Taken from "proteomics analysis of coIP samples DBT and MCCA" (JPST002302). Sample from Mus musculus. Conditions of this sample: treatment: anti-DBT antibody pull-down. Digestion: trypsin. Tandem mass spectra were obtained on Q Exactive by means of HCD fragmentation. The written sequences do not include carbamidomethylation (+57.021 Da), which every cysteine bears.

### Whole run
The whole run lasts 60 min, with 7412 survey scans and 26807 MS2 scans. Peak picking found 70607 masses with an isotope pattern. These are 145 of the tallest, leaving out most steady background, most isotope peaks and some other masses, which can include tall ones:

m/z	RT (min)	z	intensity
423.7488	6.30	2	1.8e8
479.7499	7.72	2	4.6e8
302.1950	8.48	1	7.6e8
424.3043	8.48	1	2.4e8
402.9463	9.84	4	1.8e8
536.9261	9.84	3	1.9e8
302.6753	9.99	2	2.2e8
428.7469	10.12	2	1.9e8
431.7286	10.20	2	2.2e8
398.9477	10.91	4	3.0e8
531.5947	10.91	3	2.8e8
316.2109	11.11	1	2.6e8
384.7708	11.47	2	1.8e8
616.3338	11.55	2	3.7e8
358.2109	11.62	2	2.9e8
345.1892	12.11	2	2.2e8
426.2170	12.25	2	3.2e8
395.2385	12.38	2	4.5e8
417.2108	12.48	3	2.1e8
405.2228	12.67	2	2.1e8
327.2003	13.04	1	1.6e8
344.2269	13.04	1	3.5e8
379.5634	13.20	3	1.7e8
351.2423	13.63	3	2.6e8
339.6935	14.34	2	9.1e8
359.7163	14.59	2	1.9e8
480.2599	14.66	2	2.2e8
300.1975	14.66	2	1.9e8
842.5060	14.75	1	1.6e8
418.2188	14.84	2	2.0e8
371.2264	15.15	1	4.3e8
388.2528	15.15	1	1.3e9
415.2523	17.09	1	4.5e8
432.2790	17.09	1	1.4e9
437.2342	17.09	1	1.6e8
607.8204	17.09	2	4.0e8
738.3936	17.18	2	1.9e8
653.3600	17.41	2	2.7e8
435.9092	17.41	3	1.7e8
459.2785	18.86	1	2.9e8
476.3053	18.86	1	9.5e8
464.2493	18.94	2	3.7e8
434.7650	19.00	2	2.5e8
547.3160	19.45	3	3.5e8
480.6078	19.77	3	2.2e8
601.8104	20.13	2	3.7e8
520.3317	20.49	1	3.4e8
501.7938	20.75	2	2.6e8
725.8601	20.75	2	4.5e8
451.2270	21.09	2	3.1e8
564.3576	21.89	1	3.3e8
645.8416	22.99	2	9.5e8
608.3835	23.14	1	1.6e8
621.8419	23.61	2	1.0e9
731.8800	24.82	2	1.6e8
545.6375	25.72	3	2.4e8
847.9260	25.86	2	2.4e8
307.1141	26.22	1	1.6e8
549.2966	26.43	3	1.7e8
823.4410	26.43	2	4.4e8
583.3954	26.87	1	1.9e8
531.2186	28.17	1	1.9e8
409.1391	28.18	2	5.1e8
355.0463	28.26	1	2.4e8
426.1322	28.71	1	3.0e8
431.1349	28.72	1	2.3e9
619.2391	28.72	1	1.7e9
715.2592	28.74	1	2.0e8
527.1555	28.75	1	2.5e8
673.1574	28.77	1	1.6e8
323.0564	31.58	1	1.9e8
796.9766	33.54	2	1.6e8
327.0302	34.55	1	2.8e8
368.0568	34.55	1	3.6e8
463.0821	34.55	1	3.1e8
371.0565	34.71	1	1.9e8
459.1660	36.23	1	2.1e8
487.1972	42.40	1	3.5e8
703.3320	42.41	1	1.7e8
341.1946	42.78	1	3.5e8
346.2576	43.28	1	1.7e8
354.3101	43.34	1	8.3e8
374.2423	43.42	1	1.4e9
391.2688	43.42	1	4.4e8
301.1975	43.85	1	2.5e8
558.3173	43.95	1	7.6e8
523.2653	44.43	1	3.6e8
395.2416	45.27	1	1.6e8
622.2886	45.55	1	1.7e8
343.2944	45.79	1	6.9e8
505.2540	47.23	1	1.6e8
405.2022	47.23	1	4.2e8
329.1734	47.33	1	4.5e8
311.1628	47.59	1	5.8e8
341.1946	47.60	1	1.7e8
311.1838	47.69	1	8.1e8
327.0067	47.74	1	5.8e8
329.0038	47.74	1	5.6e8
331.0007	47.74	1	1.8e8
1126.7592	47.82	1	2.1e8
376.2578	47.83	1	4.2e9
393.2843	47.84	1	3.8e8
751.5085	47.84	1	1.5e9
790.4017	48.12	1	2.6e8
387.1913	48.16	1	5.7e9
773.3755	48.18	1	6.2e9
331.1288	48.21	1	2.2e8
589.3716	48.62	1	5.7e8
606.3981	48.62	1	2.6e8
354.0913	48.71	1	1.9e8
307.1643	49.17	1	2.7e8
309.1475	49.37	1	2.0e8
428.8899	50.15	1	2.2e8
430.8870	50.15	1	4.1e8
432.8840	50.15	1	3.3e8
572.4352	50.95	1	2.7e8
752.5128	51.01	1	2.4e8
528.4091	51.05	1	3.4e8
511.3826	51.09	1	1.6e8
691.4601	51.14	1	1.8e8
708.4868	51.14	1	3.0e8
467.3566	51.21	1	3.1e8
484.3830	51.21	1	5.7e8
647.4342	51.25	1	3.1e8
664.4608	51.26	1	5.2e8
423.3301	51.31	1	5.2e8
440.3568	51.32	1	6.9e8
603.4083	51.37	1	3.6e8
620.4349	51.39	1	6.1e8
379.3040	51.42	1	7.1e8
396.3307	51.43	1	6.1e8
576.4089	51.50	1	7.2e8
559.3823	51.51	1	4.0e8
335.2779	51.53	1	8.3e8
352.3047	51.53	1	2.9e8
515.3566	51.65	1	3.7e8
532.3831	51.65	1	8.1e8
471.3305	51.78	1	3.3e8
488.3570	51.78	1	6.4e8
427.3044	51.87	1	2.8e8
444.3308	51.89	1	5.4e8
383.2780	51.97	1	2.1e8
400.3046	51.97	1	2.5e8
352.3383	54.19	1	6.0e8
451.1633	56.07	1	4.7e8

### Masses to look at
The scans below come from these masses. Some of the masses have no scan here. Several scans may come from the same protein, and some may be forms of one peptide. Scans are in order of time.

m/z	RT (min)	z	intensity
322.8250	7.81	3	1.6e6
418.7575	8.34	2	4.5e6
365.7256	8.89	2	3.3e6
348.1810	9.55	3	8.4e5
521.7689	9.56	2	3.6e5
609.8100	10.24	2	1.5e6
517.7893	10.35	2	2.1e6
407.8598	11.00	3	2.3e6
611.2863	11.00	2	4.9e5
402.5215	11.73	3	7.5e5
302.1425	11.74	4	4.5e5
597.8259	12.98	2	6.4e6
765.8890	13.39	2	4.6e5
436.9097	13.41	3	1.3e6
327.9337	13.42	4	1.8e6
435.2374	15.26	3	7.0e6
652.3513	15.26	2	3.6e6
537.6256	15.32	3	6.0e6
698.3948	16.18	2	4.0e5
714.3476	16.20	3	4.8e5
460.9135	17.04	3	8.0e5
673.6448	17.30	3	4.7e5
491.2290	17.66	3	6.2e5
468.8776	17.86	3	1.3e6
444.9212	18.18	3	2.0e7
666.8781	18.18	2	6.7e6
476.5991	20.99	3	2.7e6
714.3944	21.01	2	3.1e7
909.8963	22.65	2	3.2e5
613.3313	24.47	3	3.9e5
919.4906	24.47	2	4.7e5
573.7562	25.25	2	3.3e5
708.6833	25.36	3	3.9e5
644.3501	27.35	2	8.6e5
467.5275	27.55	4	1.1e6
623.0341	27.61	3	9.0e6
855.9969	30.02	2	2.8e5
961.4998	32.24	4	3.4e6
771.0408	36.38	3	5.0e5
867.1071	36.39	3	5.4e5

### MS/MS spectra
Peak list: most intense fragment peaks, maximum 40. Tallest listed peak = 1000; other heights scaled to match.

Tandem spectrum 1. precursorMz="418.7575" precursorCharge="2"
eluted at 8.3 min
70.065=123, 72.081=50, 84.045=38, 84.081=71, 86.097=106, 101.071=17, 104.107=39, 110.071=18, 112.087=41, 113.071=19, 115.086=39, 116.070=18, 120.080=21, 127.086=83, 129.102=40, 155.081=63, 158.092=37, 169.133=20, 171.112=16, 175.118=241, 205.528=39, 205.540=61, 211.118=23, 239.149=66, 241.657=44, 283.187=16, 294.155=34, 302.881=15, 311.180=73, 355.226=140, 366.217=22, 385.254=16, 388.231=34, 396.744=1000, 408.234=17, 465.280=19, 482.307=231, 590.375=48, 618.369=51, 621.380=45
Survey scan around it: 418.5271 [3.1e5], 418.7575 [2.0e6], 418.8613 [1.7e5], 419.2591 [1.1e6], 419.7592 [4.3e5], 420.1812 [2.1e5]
Suggested sequence: [Delta:H(2)C(2)]-TARPPLR
Confidence: 85%
Close rivals: something else, 15%
Annotated peaks:
- 175.118: y1
- 482.307: y4
- 355.226: y6(2+)
- 70.065: imm. P
- 86.097: imm. L/I
- 621.380: y5-NH3
- 241.657: y4(2+)
- 112.087: imm. R-NH3
- 158.092: y1-NH3
- 465.280: y4-NH3
- 171.112: a2
- 385.254: y3

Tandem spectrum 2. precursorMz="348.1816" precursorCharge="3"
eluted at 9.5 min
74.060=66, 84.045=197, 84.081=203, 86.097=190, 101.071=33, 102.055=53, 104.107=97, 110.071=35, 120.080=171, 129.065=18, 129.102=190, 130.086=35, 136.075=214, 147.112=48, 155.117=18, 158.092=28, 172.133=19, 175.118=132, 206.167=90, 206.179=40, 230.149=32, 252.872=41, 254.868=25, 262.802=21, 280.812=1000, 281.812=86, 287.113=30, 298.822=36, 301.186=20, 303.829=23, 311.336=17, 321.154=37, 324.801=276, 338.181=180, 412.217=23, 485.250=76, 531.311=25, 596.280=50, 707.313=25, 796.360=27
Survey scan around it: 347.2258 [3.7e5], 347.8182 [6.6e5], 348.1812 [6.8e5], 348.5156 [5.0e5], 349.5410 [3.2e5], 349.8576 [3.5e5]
Suggested sequence: TKAEQFYR
Confidence: 99%
Close rivals: -
Annotated peaks:
- 136.075: imm. Y
- 84.081: imm. K-NH3
- 84.045: imm. E-H2O
- 338.181: y2
- 120.080: imm. F
- 175.118: y1
- 485.250: y3
- 74.060: a1
- 102.055: imm. E
- 596.280: y4-NH3
- 321.154: y2-NH3
- 101.071: imm. Q
- 230.149: b2
- 158.092: y1-NH3
- 796.360: y6-NH3
- 412.217: b4-H2O
- 301.186: b3

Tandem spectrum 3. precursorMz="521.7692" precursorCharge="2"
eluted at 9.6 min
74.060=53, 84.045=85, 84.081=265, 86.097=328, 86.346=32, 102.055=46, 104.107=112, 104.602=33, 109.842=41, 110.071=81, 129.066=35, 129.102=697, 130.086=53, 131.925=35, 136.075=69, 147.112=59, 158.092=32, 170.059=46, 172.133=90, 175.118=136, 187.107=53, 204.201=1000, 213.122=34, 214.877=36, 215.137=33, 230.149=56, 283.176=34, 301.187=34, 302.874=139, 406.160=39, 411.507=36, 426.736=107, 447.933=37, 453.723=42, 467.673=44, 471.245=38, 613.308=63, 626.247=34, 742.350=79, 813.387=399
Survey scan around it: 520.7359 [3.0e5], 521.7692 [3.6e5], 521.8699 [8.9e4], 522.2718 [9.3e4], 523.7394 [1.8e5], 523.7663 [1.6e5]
Same neutral mass as scan 2, in a different charge state and at about the same time. The peaks in common include that scan's b2, b3 and y1.
Suggested sequence: TKAEQFYR
Confidence: 99%
Close rivals: -
Annotated peaks:
- 813.387: y6
- 84.081: imm. K-NH3
- 175.118: y1
- 84.045: imm. E-H2O
- 742.350: y5
- 136.075: imm. Y
- 613.308: y4
- 230.149: b2
- 74.060: a1
- 102.055: imm. E
- 471.245: y7(2+)
- 283.176: b3-H2O
- 301.187: b3
- 213.122: b2-NH3
- 158.092: y1-NH3

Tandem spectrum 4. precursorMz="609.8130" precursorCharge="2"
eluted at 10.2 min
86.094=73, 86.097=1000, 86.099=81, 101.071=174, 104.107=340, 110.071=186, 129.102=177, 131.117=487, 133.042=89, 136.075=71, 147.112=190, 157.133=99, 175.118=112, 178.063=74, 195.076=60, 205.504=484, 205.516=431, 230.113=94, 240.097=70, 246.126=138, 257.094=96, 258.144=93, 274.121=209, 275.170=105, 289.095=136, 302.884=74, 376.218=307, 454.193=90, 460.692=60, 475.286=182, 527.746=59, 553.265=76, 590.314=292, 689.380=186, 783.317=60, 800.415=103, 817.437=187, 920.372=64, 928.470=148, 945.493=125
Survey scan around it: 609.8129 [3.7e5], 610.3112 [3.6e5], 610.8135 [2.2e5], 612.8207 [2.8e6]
Suggested sequence: LCQQVDVTQK
Confidence: 90%
Close rivals: -
Annotated peaks:
- 86.097: imm. L/I
- 376.218: y3
- 590.314: y5
- 274.121: b2
- 147.112: y1
- 817.437: y7
- 689.380: y6
- 475.286: y4
- 129.102: y1-H2O
- 101.071: imm. Q
- 928.470: y8-NH3
- 246.126: a2
- 289.095: int. CQ
- 945.493: y8
- 275.170: y2
- 800.415: y7-NH3
- 230.113: int. TQ
- 258.144: y2-NH3
- 133.042: imm. C(cam)
- 553.265: y9(2+)

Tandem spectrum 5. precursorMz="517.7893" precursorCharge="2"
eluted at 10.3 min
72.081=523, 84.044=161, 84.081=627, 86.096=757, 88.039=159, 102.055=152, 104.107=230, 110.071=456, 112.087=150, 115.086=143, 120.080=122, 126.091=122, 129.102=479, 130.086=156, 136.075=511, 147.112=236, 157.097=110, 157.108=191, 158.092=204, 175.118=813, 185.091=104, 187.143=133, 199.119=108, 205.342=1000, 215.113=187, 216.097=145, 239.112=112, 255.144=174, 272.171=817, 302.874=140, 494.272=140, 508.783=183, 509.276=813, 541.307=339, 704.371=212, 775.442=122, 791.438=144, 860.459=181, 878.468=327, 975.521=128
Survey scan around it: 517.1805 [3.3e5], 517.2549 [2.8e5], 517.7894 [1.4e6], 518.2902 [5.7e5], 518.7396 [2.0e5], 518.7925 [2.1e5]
Suggested sequence: RSSPIYVGR
Confidence: 99%
Close rivals: -
Annotated peaks:
- 509.276: precursor-NH3(2+)
- 175.118: y1
- 86.096: imm. L/I
- 72.081: imm. V
- 136.075: imm. Y
- 129.102: int. VG-CO
- 541.307: b5
- 878.468: y8
- 704.371: b6
- 158.092: y1-NH3
- 157.108: y1-H2O
- 215.113: y2-NH3
- 508.783: precursor-H2O(2+)
- 860.459: b8
- 112.087: imm. R-NH3
- 791.438: y7
- 494.272: y4
- 157.097: int. VG
- 185.091: int. SP

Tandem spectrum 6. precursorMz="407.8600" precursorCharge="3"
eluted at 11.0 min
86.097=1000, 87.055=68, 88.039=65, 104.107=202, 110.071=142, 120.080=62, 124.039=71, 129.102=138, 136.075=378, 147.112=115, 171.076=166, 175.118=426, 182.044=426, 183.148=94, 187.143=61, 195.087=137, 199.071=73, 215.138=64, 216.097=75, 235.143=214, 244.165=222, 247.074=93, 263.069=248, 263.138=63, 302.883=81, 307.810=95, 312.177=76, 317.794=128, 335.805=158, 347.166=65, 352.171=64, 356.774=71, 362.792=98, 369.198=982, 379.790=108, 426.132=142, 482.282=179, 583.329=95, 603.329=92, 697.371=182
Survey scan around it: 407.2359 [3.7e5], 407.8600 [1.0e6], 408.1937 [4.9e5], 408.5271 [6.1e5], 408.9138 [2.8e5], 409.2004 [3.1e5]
Suggested sequence: DM[Oxidation]YVNTIGHR
Confidence: 99%
Close rivals: -
Annotated peaks:
- 86.097: imm. L/I
- 369.198: y3
- 175.118: y1
- 136.075: imm. Y
- 263.069: b2
- 235.143: int. YV-CO
- 697.371: y6
- 482.282: y4
- 110.071: imm. H
- 426.132: b3
- 195.087: int. GH
- 583.329: y5
- 312.177: y2
- 216.097: int. NT
- 199.071: b2-CH4SO
- 87.055: imm. N
- 88.039: a1
- 352.171: y3-NH3
- 215.138: int. TI
- 263.138: int. YV
- 187.143: int. TI-CO

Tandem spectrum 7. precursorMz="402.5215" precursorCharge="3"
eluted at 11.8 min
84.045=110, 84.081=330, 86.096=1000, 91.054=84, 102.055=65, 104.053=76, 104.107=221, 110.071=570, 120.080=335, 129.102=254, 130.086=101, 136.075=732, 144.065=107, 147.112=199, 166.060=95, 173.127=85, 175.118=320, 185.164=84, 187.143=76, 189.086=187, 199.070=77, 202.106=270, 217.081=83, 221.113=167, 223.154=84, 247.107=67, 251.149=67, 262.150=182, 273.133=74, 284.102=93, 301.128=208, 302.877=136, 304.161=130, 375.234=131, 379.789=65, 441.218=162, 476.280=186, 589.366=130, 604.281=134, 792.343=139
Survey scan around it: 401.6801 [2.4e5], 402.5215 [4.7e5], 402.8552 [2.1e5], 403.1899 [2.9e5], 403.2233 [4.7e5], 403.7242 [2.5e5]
Suggested sequence: YHLGMYHER
Confidence: 99%
Close rivals: -
Annotated peaks:
- 86.096: imm. L/I
- 136.075: imm. Y
- 110.071: imm. H
- 175.118: y1
- 301.128: b2
- 221.113: y3(2+)
- 441.218: y3
- 792.343: y6
- 604.281: y4
- 304.161: y2
- 84.045: imm. E-H2O
- 223.154: int. HL-CO
- 104.053: imm. M
- 273.133: a2
- 251.149: int. HL
- 102.055: imm. E

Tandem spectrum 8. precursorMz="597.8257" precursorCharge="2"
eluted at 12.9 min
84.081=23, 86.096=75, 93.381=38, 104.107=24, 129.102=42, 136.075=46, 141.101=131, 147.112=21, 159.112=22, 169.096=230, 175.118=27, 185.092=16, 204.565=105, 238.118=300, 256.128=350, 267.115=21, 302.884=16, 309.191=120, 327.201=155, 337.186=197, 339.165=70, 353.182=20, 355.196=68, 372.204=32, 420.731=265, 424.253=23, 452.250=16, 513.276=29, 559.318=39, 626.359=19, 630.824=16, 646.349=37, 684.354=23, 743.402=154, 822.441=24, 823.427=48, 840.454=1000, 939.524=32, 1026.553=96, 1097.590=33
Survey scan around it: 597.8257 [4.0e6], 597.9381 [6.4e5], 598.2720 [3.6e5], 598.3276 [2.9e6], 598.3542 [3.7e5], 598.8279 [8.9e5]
Suggested sequence: PASVPPSPSLSR
Confidence: 99%
Close rivals: -
Annotated peaks:
- 840.454: y8
- 256.128: b3
- 238.118: b3-H2O
- 420.731: y8(2+)
- 169.096: b2
- 337.186: b4-H2O
- 327.201: a4
- 743.402: y7
- 141.101: a2
- 1026.553: y10
- 86.096: imm. L/I
- 355.196: b4
- 823.427: y8-NH3
- 559.318: y5
- 646.349: y6
- 1097.590: y11
- 939.524: y9
- 372.204: y7(2+)
- 175.118: y1
- 822.441: y8-H2O
- 424.253: a5
- 185.092: int. PS
- 452.250: b5

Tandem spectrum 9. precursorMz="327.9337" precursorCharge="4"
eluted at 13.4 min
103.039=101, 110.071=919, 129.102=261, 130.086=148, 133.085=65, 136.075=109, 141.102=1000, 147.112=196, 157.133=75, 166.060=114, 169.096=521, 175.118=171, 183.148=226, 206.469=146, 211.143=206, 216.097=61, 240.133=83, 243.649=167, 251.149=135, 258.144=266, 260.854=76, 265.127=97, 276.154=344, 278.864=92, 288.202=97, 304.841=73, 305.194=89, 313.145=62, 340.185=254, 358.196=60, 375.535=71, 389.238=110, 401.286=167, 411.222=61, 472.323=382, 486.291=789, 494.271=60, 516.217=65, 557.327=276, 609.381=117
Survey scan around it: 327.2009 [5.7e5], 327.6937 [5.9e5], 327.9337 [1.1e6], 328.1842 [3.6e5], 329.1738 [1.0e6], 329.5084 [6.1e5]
Suggested sequence: AIHTNYHALLR
Confidence: 99%
Close rivals: -
Annotated peaks:
- 110.071: imm. H
- 472.323: y4
- 175.118: y1
- 401.286: y3
- 609.381: y5
- 136.075: imm. Y
- 288.202: y2
- 305.194: y5(2+)
- 157.133: a2
- 375.535: y9(3+)
- 516.217: int. HTNY
- 494.271: y8(2+)

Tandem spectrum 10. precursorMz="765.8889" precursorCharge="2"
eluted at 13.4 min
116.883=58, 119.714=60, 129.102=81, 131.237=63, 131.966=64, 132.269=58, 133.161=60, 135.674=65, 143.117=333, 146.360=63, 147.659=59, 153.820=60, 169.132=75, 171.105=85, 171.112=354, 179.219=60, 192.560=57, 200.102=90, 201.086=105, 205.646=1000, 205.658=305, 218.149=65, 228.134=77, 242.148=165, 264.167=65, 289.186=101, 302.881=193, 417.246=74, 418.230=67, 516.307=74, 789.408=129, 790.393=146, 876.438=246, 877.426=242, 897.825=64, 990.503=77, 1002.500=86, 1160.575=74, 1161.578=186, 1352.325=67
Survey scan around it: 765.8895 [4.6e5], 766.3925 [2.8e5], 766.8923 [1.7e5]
Suggested sequence: AVAQGN[Deamidated]LSSADVQAAK
Confidence: 30%
Close rivals: AVAQGNLSSADVQ[Deamidated]AAK, 25%; AVAQ[Deamidated]GNLSSADVQAAK, 5%; something else, 40%
The peaks do not settle the modification site.
Annotated peaks for the first candidate:
- 171.112: b2
- 143.117: a2
- 876.438: y9
- 1161.578: y12
- 242.148: b3
- 789.408: y8
- 289.186: y3
- 129.102: y1-H2O
- 516.307: y5
- 417.246: y4
- 218.149: y2

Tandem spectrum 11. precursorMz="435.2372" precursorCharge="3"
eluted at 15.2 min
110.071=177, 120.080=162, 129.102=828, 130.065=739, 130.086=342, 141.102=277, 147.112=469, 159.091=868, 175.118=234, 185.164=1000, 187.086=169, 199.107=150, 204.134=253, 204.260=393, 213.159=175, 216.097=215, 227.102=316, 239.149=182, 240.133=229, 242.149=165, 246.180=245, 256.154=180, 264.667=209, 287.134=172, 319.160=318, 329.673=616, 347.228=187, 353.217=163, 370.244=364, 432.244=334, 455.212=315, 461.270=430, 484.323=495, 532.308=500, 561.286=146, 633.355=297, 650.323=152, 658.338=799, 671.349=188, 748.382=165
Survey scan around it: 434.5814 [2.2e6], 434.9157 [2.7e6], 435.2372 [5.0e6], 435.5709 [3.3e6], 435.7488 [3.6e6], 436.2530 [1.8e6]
Suggested sequence: KQLWDTANTVK
Confidence: 99%
Close rivals: -
Annotated peaks:
- 159.091: imm. W
- 129.102: y1-H2O
- 532.308: y5
- 147.112: y1
- 461.270: y4
- 370.244: b3
- 130.086: y1-NH3
- 633.355: y6
- 246.180: y2
- 240.133: b2-NH3
- 671.349: b5
- 347.228: y3
- 239.149: b2-H2O
- 287.134: int. TAN
- 748.382: y7
- 353.217: b3-NH3
- 120.080: b2-H2O(2+)

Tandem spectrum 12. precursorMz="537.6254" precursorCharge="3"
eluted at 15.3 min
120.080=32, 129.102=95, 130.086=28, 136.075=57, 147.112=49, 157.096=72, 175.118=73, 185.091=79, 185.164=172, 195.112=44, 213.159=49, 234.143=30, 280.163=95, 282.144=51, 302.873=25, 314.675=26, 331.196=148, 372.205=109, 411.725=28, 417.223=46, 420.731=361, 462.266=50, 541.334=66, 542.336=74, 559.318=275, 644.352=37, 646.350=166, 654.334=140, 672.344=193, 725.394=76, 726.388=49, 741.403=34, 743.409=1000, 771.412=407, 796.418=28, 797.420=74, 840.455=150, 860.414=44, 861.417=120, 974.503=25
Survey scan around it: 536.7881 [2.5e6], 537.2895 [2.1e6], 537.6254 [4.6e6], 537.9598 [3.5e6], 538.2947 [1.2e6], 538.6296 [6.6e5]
Relative to scan 8, this peptide measures about 416.22 Da heavier. Recurring here: scan 8's y1, y5, y6, y7, y7(2+), y8 and y8(2+). Moved by the same mass: that scan's b3 to 672.344 (b6 here), b4 to 771.412 (b7 here).
Suggested sequence: YPRPASVPPSPSLSR
Confidence: 99%
Close rivals: -
Annotated peaks:
- 743.409: y7
- 771.412: b7
- 420.731: y8(2+)
- 559.318: y5
- 672.344: b6
- 646.350: y6
- 840.455: y8
- 654.334: b6-H2O
- 372.205: y7(2+)
- 280.163: y5(2+)
- 185.091: int. PS
- 725.394: y7-H2O
- 175.118: y1
- 157.096: int. PS-CO
- 136.075: imm. Y
- 282.144: int. PPS
- 462.266: y4
- 417.223: b3
- 195.112: int. PP
- 644.352: a6
- 411.725: y8-H2O(2+)
- 314.675: y6-H2O(2+)

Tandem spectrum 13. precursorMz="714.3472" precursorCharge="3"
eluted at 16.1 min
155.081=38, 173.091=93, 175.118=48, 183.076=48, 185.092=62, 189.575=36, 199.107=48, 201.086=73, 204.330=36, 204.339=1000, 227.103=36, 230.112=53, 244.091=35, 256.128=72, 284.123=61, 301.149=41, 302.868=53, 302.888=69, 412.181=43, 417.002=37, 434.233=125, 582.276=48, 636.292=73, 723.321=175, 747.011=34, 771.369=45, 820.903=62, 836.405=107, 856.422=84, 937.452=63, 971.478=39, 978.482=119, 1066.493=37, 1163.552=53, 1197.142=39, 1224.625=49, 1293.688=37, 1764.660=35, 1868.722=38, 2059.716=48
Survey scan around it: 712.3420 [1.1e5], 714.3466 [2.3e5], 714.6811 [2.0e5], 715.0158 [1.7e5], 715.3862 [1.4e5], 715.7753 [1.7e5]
Suggested sequence: EATQAVLDKPETLSSDASTR plus a sodium ion in place of a proton (+21.982 Da), site not determined
Confidence: 90%
Close rivals: -
Annotated peaks:
- 723.321: y7
- 434.233: y4
- 978.482: b9
- 836.405: y8
- 173.091: a2
- 856.422: y16(2+)
- 201.086: b2
- 636.292: y6
- 937.452: y9
- 820.903: y15(2+)
- 284.123: b3-H2O
- 1163.552: y11
- 230.112: int. TQ
- 199.107: int. PE-CO
- 582.276: y11(2+)
- 175.118: y1
- 183.076: b2-H2O
- 771.369: y14(2+)
- 412.181: b4-H2O
- 301.149: int. ATQ
- 1066.493: y10
- 227.103: int. PE

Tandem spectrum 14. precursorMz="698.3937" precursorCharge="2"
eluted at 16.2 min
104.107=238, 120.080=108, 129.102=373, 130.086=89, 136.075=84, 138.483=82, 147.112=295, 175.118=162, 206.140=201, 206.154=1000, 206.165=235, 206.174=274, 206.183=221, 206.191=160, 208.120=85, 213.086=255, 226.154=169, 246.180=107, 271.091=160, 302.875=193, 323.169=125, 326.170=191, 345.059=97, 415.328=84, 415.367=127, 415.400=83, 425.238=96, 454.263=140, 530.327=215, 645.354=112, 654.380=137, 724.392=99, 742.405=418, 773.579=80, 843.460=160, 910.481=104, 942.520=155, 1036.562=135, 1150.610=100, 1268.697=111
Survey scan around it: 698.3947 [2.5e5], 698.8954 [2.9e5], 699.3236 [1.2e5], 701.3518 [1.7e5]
Suggested sequence: KPDIVTPN[Deamidated]GLNVK
Confidence: 99%
Close rivals: -
Annotated peaks:
- 742.405: y7
- 129.102: y1-H2O
- 147.112: y1
- 530.327: y5
- 326.170: int. PDI
- 226.154: b2
- 843.460: y8
- 942.520: y9
- 454.263: b4
- 654.380: b6
- 1036.562: b10
- 323.169: b3-H2O
- 645.354: y6
- 246.180: y2
- 1150.610: b11
- 425.238: int. PDIV
- 130.086: y1-NH3

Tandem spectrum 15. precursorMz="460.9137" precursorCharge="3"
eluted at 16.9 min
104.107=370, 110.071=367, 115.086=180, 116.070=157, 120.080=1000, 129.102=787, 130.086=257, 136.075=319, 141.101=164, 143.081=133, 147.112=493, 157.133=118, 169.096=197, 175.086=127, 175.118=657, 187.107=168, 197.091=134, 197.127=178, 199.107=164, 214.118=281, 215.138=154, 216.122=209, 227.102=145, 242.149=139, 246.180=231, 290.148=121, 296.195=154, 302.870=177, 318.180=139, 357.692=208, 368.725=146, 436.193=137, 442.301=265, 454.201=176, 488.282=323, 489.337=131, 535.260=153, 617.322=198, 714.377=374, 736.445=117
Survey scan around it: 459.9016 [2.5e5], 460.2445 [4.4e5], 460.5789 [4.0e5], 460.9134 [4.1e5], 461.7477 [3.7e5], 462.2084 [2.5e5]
Suggested sequence: unidentified

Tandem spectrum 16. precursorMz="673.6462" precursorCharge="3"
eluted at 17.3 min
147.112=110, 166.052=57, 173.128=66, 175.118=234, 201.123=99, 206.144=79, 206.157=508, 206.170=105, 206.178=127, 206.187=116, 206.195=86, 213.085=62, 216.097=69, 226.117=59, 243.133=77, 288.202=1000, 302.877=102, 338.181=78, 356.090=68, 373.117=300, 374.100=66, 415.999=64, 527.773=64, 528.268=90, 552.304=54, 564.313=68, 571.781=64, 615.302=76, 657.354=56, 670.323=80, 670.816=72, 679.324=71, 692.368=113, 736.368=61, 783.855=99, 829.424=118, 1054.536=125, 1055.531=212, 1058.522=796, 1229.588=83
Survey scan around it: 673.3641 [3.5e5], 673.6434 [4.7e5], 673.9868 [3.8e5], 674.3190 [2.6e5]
Suggested sequence: ENM[Oxidation]ASLQSSPQ[Deamidated]HQELFR
Confidence: 90%
Close rivals: -
Annotated peaks:
- 373.117: b3-H2O
- 175.118: y1
- 1055.531: y8
- 829.424: y6
- 692.368: y5
- 528.268: y8(2+)
- 1229.588: y10
- 670.323: y11-H2O(2+)
- 338.181: y5-NH3(2+)
- 615.302: y10(2+)
- 670.816: y11-NH3(2+)
- 679.324: y11(2+)
- 216.097: a2
- 564.313: y4
- 374.100: b3-NH3
- 571.781: y9(2+)

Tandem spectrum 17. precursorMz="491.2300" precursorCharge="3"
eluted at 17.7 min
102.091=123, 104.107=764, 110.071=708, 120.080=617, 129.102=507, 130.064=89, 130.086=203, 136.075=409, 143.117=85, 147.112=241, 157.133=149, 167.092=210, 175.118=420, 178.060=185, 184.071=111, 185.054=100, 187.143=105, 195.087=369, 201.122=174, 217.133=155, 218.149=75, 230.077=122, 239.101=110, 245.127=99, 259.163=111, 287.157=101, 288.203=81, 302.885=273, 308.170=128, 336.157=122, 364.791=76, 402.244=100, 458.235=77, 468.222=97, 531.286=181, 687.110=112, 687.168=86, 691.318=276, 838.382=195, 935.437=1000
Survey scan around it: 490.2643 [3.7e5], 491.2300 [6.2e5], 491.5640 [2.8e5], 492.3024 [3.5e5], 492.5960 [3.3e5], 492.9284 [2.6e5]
Suggested sequence: NDLGHPFCENLR
Confidence: 99%
Close rivals: -
Annotated peaks:
- 935.437: y7
- 110.071: imm. H
- 120.080: imm. F
- 175.118: y1
- 195.087: int. GH
- 691.318: y5
- 167.092: int. GH-CO
- 838.382: y6
- 531.286: y4
- 217.133: int. PF-CO
- 308.170: int. LGH
- 230.077: b2
- 402.244: y3
- 245.127: int. PF
- 468.222: y7(2+)
- 288.203: y2

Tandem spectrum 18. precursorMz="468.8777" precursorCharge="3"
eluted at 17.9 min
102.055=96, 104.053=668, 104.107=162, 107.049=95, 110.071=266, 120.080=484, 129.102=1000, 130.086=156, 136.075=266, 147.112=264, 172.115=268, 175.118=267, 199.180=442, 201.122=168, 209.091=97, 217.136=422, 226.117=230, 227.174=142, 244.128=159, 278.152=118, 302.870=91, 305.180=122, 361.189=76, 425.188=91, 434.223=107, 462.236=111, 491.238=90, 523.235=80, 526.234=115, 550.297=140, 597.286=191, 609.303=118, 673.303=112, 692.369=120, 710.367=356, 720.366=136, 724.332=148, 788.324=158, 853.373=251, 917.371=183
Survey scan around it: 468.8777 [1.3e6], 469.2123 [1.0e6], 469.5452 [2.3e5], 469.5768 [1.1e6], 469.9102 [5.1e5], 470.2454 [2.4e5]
Suggested sequence: MLDKEDFTM[Oxidation]MK
Confidence: 90%
Close rivals: MLDKEDFTMM[Oxidation]K, 5%
The peaks do not settle the modification site.
Annotated peaks for the first candidate:
- 129.102: y1-H2O
- 104.053: imm. M
- 120.080: imm. F
- 217.136: a2
- 147.112: y1
- 853.373: y7-CH4SO
- 917.371: y7
- 788.324: y6
- 130.086: y1-NH3
- 724.332: y6-CH4SO
- 609.303: y5-CH4SO
- 278.152: y2
- 526.234: y4
- 673.303: y5
- 462.236: y4-CH4SO
- 102.055: imm. E
- 425.188: y3
- 491.238: y8-CH4SO(2+)
- 523.235: y8(2+)
- 361.189: y3-CH4SO

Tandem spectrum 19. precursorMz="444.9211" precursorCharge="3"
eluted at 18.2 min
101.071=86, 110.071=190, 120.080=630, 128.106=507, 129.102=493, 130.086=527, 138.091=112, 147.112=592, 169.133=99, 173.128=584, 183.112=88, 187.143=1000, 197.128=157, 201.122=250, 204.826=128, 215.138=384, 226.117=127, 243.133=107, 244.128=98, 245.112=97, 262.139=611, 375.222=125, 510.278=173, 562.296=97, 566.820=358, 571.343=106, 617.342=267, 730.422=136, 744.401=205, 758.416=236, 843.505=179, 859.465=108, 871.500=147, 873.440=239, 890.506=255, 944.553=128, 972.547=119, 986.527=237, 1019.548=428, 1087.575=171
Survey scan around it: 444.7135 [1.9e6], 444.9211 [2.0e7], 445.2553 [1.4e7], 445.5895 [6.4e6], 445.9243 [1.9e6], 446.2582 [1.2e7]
Suggested sequence: VTLEYRPVIDK
Confidence: 99%
Close rivals: -
Annotated peaks:
- 187.143: int. TL-CO
- 262.139: y2
- 147.112: y1
- 173.128: a2
- 130.086: y1-NH3
- 129.102: y1-H2O
- 1019.548: y8
- 215.138: int. TL
- 566.820: y9(2+)
- 617.342: y10(2+)
- 890.506: y7
- 201.122: b2
- 744.401: b6-H2O
- 510.278: y8(2+)
- 197.128: int. PV
- 375.222: y3
- 859.465: b7
- 243.133: int. LE
- 571.343: y5
- 169.133: int. PV-CO
- 244.128: y2-H2O
- 245.112: y2-NH3
- 562.296: int. LEYR
- 183.112: b2-H2O

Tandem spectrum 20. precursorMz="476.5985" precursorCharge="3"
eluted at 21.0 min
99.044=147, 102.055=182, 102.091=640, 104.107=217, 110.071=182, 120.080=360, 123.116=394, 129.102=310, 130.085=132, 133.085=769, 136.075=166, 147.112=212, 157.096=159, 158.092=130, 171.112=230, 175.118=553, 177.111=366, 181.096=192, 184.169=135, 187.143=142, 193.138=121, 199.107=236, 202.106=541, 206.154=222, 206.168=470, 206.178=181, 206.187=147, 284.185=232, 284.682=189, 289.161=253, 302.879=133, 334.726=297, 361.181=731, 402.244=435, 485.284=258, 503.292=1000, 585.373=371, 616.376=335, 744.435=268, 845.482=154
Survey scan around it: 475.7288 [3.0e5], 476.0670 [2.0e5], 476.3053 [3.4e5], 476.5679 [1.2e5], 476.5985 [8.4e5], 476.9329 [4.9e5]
Suggested sequence: VGVPTETGALTLNR
Confidence: 99%
Close rivals: -
Annotated peaks:
- 503.292: y4
- 175.118: y1
- 402.244: y3
- 616.376: y5
- 129.102: a2
- 744.435: y7
- 485.284: y4-H2O
- 289.161: y2
- 102.055: imm. E
- 157.096: b2
- 845.482: y8
- 158.092: y1-NH3

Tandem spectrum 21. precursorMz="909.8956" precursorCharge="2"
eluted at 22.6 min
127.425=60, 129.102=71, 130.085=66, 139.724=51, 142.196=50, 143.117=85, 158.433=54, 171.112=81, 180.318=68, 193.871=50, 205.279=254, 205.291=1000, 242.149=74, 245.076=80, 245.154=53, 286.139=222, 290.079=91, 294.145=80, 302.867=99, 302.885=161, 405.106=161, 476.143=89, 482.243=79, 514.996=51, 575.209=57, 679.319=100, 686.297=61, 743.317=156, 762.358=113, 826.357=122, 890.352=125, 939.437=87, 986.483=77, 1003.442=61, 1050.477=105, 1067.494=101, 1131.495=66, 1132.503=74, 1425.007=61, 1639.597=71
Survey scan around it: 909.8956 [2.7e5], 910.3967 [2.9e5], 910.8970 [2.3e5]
Suggested sequence: VADECIQIM[Oxidation]GGM[Oxidation]GFMK
Confidence: 65%
Close rivals: VADECIQIM[Oxidation]GGMGFM[Oxidation]K, 30%
The peaks do not settle the modification site.
Annotated peaks for the first candidate:
- 286.139: b3
- 405.106: int. DEC
- 743.317: y7
- 890.352: y8
- 826.357: y8-CH4SO
- 1067.494: y10-CH4SO
- 679.319: y7-CH4SO
- 476.143: int. ADEC
- 939.437: y9-CH4SO
- 143.117: a2
- 171.112: b2
- 482.243: y4
- 1132.503: y10 M+1
- 129.102: y1-H2O
- 130.085: y1-NH3
- 1131.495: y10
- 1003.442: y9
- 686.297: y6
- 575.209: b5

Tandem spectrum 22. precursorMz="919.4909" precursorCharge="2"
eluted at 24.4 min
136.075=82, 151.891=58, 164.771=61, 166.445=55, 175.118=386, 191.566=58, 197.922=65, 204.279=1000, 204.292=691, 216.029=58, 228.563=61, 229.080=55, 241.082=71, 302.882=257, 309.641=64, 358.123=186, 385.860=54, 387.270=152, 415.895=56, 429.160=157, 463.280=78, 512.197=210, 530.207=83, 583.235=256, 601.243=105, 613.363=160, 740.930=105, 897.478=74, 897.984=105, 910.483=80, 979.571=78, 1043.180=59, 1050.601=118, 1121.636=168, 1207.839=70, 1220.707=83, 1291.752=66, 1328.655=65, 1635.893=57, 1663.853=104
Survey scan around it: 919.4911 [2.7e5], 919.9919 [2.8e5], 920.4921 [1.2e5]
Suggested sequence: [Acetyl]-GEEATAVAAAGVRPELVR
Confidence: 90%
Close rivals: -
Annotated peaks:
- 175.118: y1
- 583.235: b6-H2O
- 512.197: b5-H2O
- 358.123: b3
- 1121.636: y11-NH3
- 613.363: y5
- 429.160: b4
- 387.270: y3
- 1050.601: y10-NH3
- 601.243: b6
- 740.930: y15(2+)
- 1663.853: b17
- 530.207: b5
- 1220.707: y12-NH3
- 910.483: precursor-H2O(2+)
- 979.571: y9-NH3
- 1291.752: y13-NH3
- 229.080: b2

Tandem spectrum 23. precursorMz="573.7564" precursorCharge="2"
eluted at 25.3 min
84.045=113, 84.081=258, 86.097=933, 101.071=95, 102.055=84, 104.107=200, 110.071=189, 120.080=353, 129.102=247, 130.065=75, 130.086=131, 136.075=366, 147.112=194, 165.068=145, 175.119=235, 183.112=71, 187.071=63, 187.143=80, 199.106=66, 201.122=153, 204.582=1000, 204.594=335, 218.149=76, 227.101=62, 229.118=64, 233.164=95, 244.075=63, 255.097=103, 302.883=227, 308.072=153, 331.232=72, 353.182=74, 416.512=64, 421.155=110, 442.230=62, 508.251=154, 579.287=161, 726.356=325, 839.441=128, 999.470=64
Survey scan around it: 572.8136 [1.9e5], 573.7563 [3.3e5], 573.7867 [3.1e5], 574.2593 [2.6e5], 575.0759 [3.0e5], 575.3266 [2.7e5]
Suggested sequence: M[Oxidation]CLFAGFQ[Deamidated]R
Confidence: 95%
Close rivals: -
Annotated peaks:
- 86.097: imm. L/I
- 120.080: imm. F
- 726.356: y6
- 175.119: y1
- 579.287: y5
- 508.251: y4
- 308.072: b2
- 839.441: y7
- 421.155: b3
- 999.470: y8
- 244.075: b2-CH4SO

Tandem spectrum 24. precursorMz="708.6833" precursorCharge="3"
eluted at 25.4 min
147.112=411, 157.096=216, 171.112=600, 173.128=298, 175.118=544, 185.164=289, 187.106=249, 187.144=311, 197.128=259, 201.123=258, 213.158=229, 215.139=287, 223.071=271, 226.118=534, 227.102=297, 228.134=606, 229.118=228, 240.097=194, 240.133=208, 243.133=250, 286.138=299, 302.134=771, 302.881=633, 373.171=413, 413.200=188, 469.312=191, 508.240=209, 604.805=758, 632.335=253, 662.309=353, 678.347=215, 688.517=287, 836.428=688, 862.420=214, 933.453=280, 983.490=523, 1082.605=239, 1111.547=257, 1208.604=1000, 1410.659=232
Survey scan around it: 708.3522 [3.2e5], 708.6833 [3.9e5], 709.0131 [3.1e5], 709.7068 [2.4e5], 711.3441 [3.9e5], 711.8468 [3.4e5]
Suggested sequence: AVSDVLESDPQFGFEEAKR
Confidence: 90%
Close rivals: -
Annotated peaks:
- 1208.604: y10
- 302.134: int. VSD
- 604.805: y10(2+)
- 836.428: y7
- 171.112: b2
- 175.118: y1
- 226.118: int. PQ
- 983.490: y8
- 373.171: b4
- 185.164: int. VL-CO
- 215.139: int. LE-CO
- 1111.547: y9
- 632.335: y5
- 243.133: int. LE
- 187.106: int. VS
- 1410.659: y12
- 213.158: int. VL
- 240.133: b3-H2O

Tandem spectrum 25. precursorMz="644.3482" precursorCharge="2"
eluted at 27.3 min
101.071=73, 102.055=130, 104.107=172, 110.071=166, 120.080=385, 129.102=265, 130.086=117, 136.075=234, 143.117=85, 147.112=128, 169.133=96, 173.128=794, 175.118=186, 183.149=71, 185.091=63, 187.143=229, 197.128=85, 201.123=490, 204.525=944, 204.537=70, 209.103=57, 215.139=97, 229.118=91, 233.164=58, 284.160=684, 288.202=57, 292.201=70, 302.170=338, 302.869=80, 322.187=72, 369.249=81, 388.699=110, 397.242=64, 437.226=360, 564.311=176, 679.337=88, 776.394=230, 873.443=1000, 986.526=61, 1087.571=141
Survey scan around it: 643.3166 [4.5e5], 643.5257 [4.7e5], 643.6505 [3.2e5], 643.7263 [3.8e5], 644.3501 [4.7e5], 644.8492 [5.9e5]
Suggested sequence: SITLPPDEIFR
Confidence: 99%
Close rivals: -
Annotated peaks:
- 873.443: y7
- 173.128: a2
- 284.160: b3-H2O
- 201.123: b2
- 120.080: imm. F
- 437.226: y7(2+)
- 302.170: b3
- 776.394: y6
- 187.143: int. IT-CO
- 175.118: y1
- 564.311: y4
- 1087.571: y9
- 102.055: imm. E
- 388.699: y6(2+)
- 215.139: int. IT
- 679.337: y5
- 197.128: int. IT-H2O
- 322.187: y2
- 397.242: b4-H2O
- 986.526: y8

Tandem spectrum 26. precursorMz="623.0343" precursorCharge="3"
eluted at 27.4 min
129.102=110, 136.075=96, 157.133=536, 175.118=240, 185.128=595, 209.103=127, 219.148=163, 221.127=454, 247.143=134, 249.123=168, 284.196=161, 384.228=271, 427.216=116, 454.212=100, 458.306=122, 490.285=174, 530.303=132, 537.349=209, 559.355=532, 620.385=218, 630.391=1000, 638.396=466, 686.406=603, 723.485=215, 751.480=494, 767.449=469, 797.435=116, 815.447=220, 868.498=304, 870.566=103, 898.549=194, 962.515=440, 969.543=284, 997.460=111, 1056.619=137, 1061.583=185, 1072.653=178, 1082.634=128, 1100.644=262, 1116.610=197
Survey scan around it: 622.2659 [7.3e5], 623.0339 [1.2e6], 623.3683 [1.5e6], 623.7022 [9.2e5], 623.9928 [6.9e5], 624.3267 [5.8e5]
Suggested sequence: RLPVATIFTTHATLLGR
Confidence: 99%
Close rivals: -
Annotated peaks:
- 630.391: y6
- 559.355: y5
- 751.480: b7
- 767.449: y7
- 638.396: b6
- 221.127: int. FT-CO
- 868.498: y8
- 969.543: y9
- 384.228: y7(2+)
- 1100.644: b10
- 175.118: y1
- 620.385: b6-H2O
- 723.485: a7
- 537.349: b5
- 1116.610: y10
- 898.549: b8
- 1072.653: a10
- 249.123: int. FT
- 284.196: int. LLG
- 1082.634: b10-H2O
- 209.103: int. HA
- 458.306: y4

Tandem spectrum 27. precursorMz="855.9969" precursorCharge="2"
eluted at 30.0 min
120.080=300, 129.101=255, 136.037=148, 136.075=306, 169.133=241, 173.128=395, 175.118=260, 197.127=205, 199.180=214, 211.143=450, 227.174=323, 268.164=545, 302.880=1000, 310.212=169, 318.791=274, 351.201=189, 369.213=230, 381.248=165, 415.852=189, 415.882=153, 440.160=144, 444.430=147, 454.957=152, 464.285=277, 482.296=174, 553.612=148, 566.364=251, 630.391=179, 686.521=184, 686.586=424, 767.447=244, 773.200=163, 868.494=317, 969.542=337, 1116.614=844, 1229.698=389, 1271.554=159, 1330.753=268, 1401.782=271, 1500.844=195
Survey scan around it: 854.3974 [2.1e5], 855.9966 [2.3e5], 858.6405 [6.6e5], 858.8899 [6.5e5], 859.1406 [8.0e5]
Against scan 26, this peptide measures about 156.10 Da lighter. Shared peaks include scan 26's y1, y6, y7, y8, y9 and y10. Moved by the same mass: that scan's b5 to 381.248 (b4 here), b6 to 482.296 (b5 here).
Suggested sequence: LPVATIFTTHATLLGR
Confidence: 99%
Close rivals: -
Annotated peaks:
- 1116.614: y10
- 268.164: int. PVA
- 211.143: b2
- 1229.698: y11
- 969.542: y9
- 227.174: int. LL
- 868.494: y8
- 120.080: imm. F
- 464.285: b5-H2O
- 1401.782: y13
- 1330.753: y12
- 175.118: y1
- 767.447: y7
- 169.133: int. PV-CO
- 369.213: int. PVAT
- 199.180: int. LL-CO
- 197.127: int. PV
- 1500.844: y14
- 630.391: y6
- 482.296: b5
- 310.212: b3
- 381.248: b4

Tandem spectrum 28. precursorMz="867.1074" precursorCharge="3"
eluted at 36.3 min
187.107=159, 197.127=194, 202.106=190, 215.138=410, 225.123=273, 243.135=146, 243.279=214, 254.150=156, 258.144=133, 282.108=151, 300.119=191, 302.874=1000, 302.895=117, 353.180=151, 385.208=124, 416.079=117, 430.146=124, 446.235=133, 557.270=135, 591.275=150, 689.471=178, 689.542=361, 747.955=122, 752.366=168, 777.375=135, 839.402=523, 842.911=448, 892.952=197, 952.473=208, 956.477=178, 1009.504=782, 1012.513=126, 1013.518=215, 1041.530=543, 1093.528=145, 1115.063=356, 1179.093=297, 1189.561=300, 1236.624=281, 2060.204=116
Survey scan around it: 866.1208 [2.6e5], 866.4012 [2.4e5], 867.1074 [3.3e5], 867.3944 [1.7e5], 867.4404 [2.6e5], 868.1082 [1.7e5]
Suggested sequence: ELGAFGLQVPSELGGLGLSNTQYAR, carrying a sodium ion in place of a proton (+21.982 Da) at an undetermined site
Confidence: 40%
Close rivals: something else, 60%
Annotated peaks:
- 1009.504: y9
- 1041.530: y20(2+)
- 839.402: y7
- 842.911: y16(2+)
- 215.138: a2
- 1115.063: y21(2+)
- 1179.093: y23(2+)
- 1236.624: y12
- 225.123: b2-H2O
- 952.473: y8
- 197.127: int. VP
- 956.477: y18(2+)
- 752.366: y6
- 353.180: b4-H2O
- 243.135: b2
- 557.270: b6-H2O
- 258.144: int. GLS

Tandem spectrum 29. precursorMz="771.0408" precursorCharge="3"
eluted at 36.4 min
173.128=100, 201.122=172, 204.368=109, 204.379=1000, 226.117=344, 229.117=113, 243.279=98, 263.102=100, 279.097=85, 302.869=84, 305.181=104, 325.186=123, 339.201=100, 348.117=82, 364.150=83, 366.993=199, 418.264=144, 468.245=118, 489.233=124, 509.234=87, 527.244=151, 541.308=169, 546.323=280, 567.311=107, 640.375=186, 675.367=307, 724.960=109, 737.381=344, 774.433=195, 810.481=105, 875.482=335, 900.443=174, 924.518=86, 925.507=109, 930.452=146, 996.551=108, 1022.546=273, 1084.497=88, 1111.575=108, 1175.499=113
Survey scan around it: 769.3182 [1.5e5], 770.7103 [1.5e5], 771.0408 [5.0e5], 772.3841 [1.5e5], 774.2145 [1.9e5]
Suggested sequence: NPLSDPLYDCIFTVEGAGLTK with an M+1 precursor
Confidence: 65%
Close rivals: something else, 35%
Annotated peaks:
- 737.381: b7
- 875.482: y9
- 675.367: y7
- 546.323: y6
- 1022.546: y10
- 774.433: y8
- 900.443: b8
- 201.122: y4-NH3(2+)
- 527.244: b5
- 418.264: y4
- 489.233: int. DPLY
- 325.186: b3
- 1175.499: b10
- 509.234: b5-H2O

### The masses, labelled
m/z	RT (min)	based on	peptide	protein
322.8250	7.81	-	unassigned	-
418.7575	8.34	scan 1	[Delta:H(2)C(2)]-TARPPLR	-
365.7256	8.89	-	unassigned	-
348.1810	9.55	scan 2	TKAEQFYR	Ogdhl
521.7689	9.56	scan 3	TKAEQFYR	Ogdhl
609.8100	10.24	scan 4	LCQQVDVTQK	Mfn1
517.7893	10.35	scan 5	RSSPIYVGR	Tgm2
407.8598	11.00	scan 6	DM[Oxidation]YVNTIGHR	Eci1
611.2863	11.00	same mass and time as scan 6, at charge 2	DM[Oxidation]YVNTIGHR	Eci1
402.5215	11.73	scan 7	YHLGMYHER	Ogdhl
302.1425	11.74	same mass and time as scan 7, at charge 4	YHLGMYHER	Ogdhl
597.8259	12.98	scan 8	PASVPPSPSLSR	Gys1
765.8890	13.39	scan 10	AVAQGN[Deamidated]LSSADVQAAK (only a guess)	Uqcrc2, if the peptide is right
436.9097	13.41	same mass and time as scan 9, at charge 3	AIHTNYHALLR	Pank4
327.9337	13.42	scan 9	AIHTNYHALLR	Pank4
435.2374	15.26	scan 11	KQLWDTANTVK	Gys1
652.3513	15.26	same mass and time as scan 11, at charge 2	KQLWDTANTVK	Gys1
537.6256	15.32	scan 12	YPRPASVPPSPSLSR	Gys1
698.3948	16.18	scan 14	KPDIVTPN[Deamidated]GLNVK	Gys1
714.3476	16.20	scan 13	EATQAVLDKPETLSSDASTR with a sodium ion in place of a proton (+21.982 Da); the site is not settled	Acadvl
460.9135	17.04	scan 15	unassigned	-
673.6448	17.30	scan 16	ENM[Oxidation]ASLQSSPQ[Deamidated]HQELFR	Acadvl
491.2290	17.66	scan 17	NDLGHPFCENLR	Agl
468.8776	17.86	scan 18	MLDKEDFTM[Oxidation]MK (site uncertain)	Gys1
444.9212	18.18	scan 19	VTLEYRPVIDK	Sdha
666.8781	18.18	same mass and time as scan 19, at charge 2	VTLEYRPVIDK	Sdha
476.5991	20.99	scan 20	VGVPTETGALTLNR	Acaa2
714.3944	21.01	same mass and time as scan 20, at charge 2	VGVPTETGALTLNR	Acaa2
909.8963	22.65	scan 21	VADECIQIM[Oxidation]GGM[Oxidation]GFMK (site uncertain)	Acadvl
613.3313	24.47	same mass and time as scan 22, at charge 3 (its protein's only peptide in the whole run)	[Acetyl]-GEEATAVAAAGVRPELVR	Nhlrc1 (rests on one peptide)
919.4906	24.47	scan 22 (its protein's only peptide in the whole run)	[Acetyl]-GEEATAVAAAGVRPELVR	Nhlrc1 (rests on one peptide)
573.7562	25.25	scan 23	M[Oxidation]CLFAGFQ[Deamidated]R	Hnrnpu
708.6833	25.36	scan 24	AVSDVLESDPQFGFEEAKR	Pank4
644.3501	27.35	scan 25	SITLPPDEIFR	Pank4
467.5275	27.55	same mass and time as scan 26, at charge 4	RLPVATIFTTHATLLGR	Gys1
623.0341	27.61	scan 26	RLPVATIFTTHATLLGR	Gys1
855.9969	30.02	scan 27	LPVATIFTTHATLLGR	Gys1
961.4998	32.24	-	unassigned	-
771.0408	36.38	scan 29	NPLSDPLYDCIFTVEGAGLTK with an M+1 precursor (uncertain)	Tgm2, if the peptide is right
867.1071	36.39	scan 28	ELGAFGLQVPSELGGLGLSNTQYAR with a sodium ion in place of a proton (+21.982 Da) (unlocalised) (only a guess)	Acadvl, if the peptide is right

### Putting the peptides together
- Scans 2, 3 and 7: 2 peptides of 2-oxoglutarate dehydrogenase-like, mitochondrial (Ogdhl, E9Q7L0). These scans cover residues 355-363 and 394-401 of its 1029 residues.
- Scans 8, 11, 12, 14, 18, 26 and 27: 7 peptides of Glycogen [starch] synthase, muscle (Gys1, Q9Z1E4). These scans cover residues 195-211, 273-285, 387-397, 419-429 and 636-650 of its 738 residues.
- Scans 9, 24 and 25: 3 peptides of 4'-phosphopantetheine phosphatase (Pank4, Q80YV4). These scans cover residues 19-29, 573-591 and 776-786 of its 820 residues.
- Scans 13, 16 and 21: 3 peptides of Very long-chain specific acyl-CoA dehydrogenase, mitochondrial (Acadvl, P50544). These scans cover residues 44-63, 430-445 and 617-633 of its 656 residues. Scan 28 may belong here too.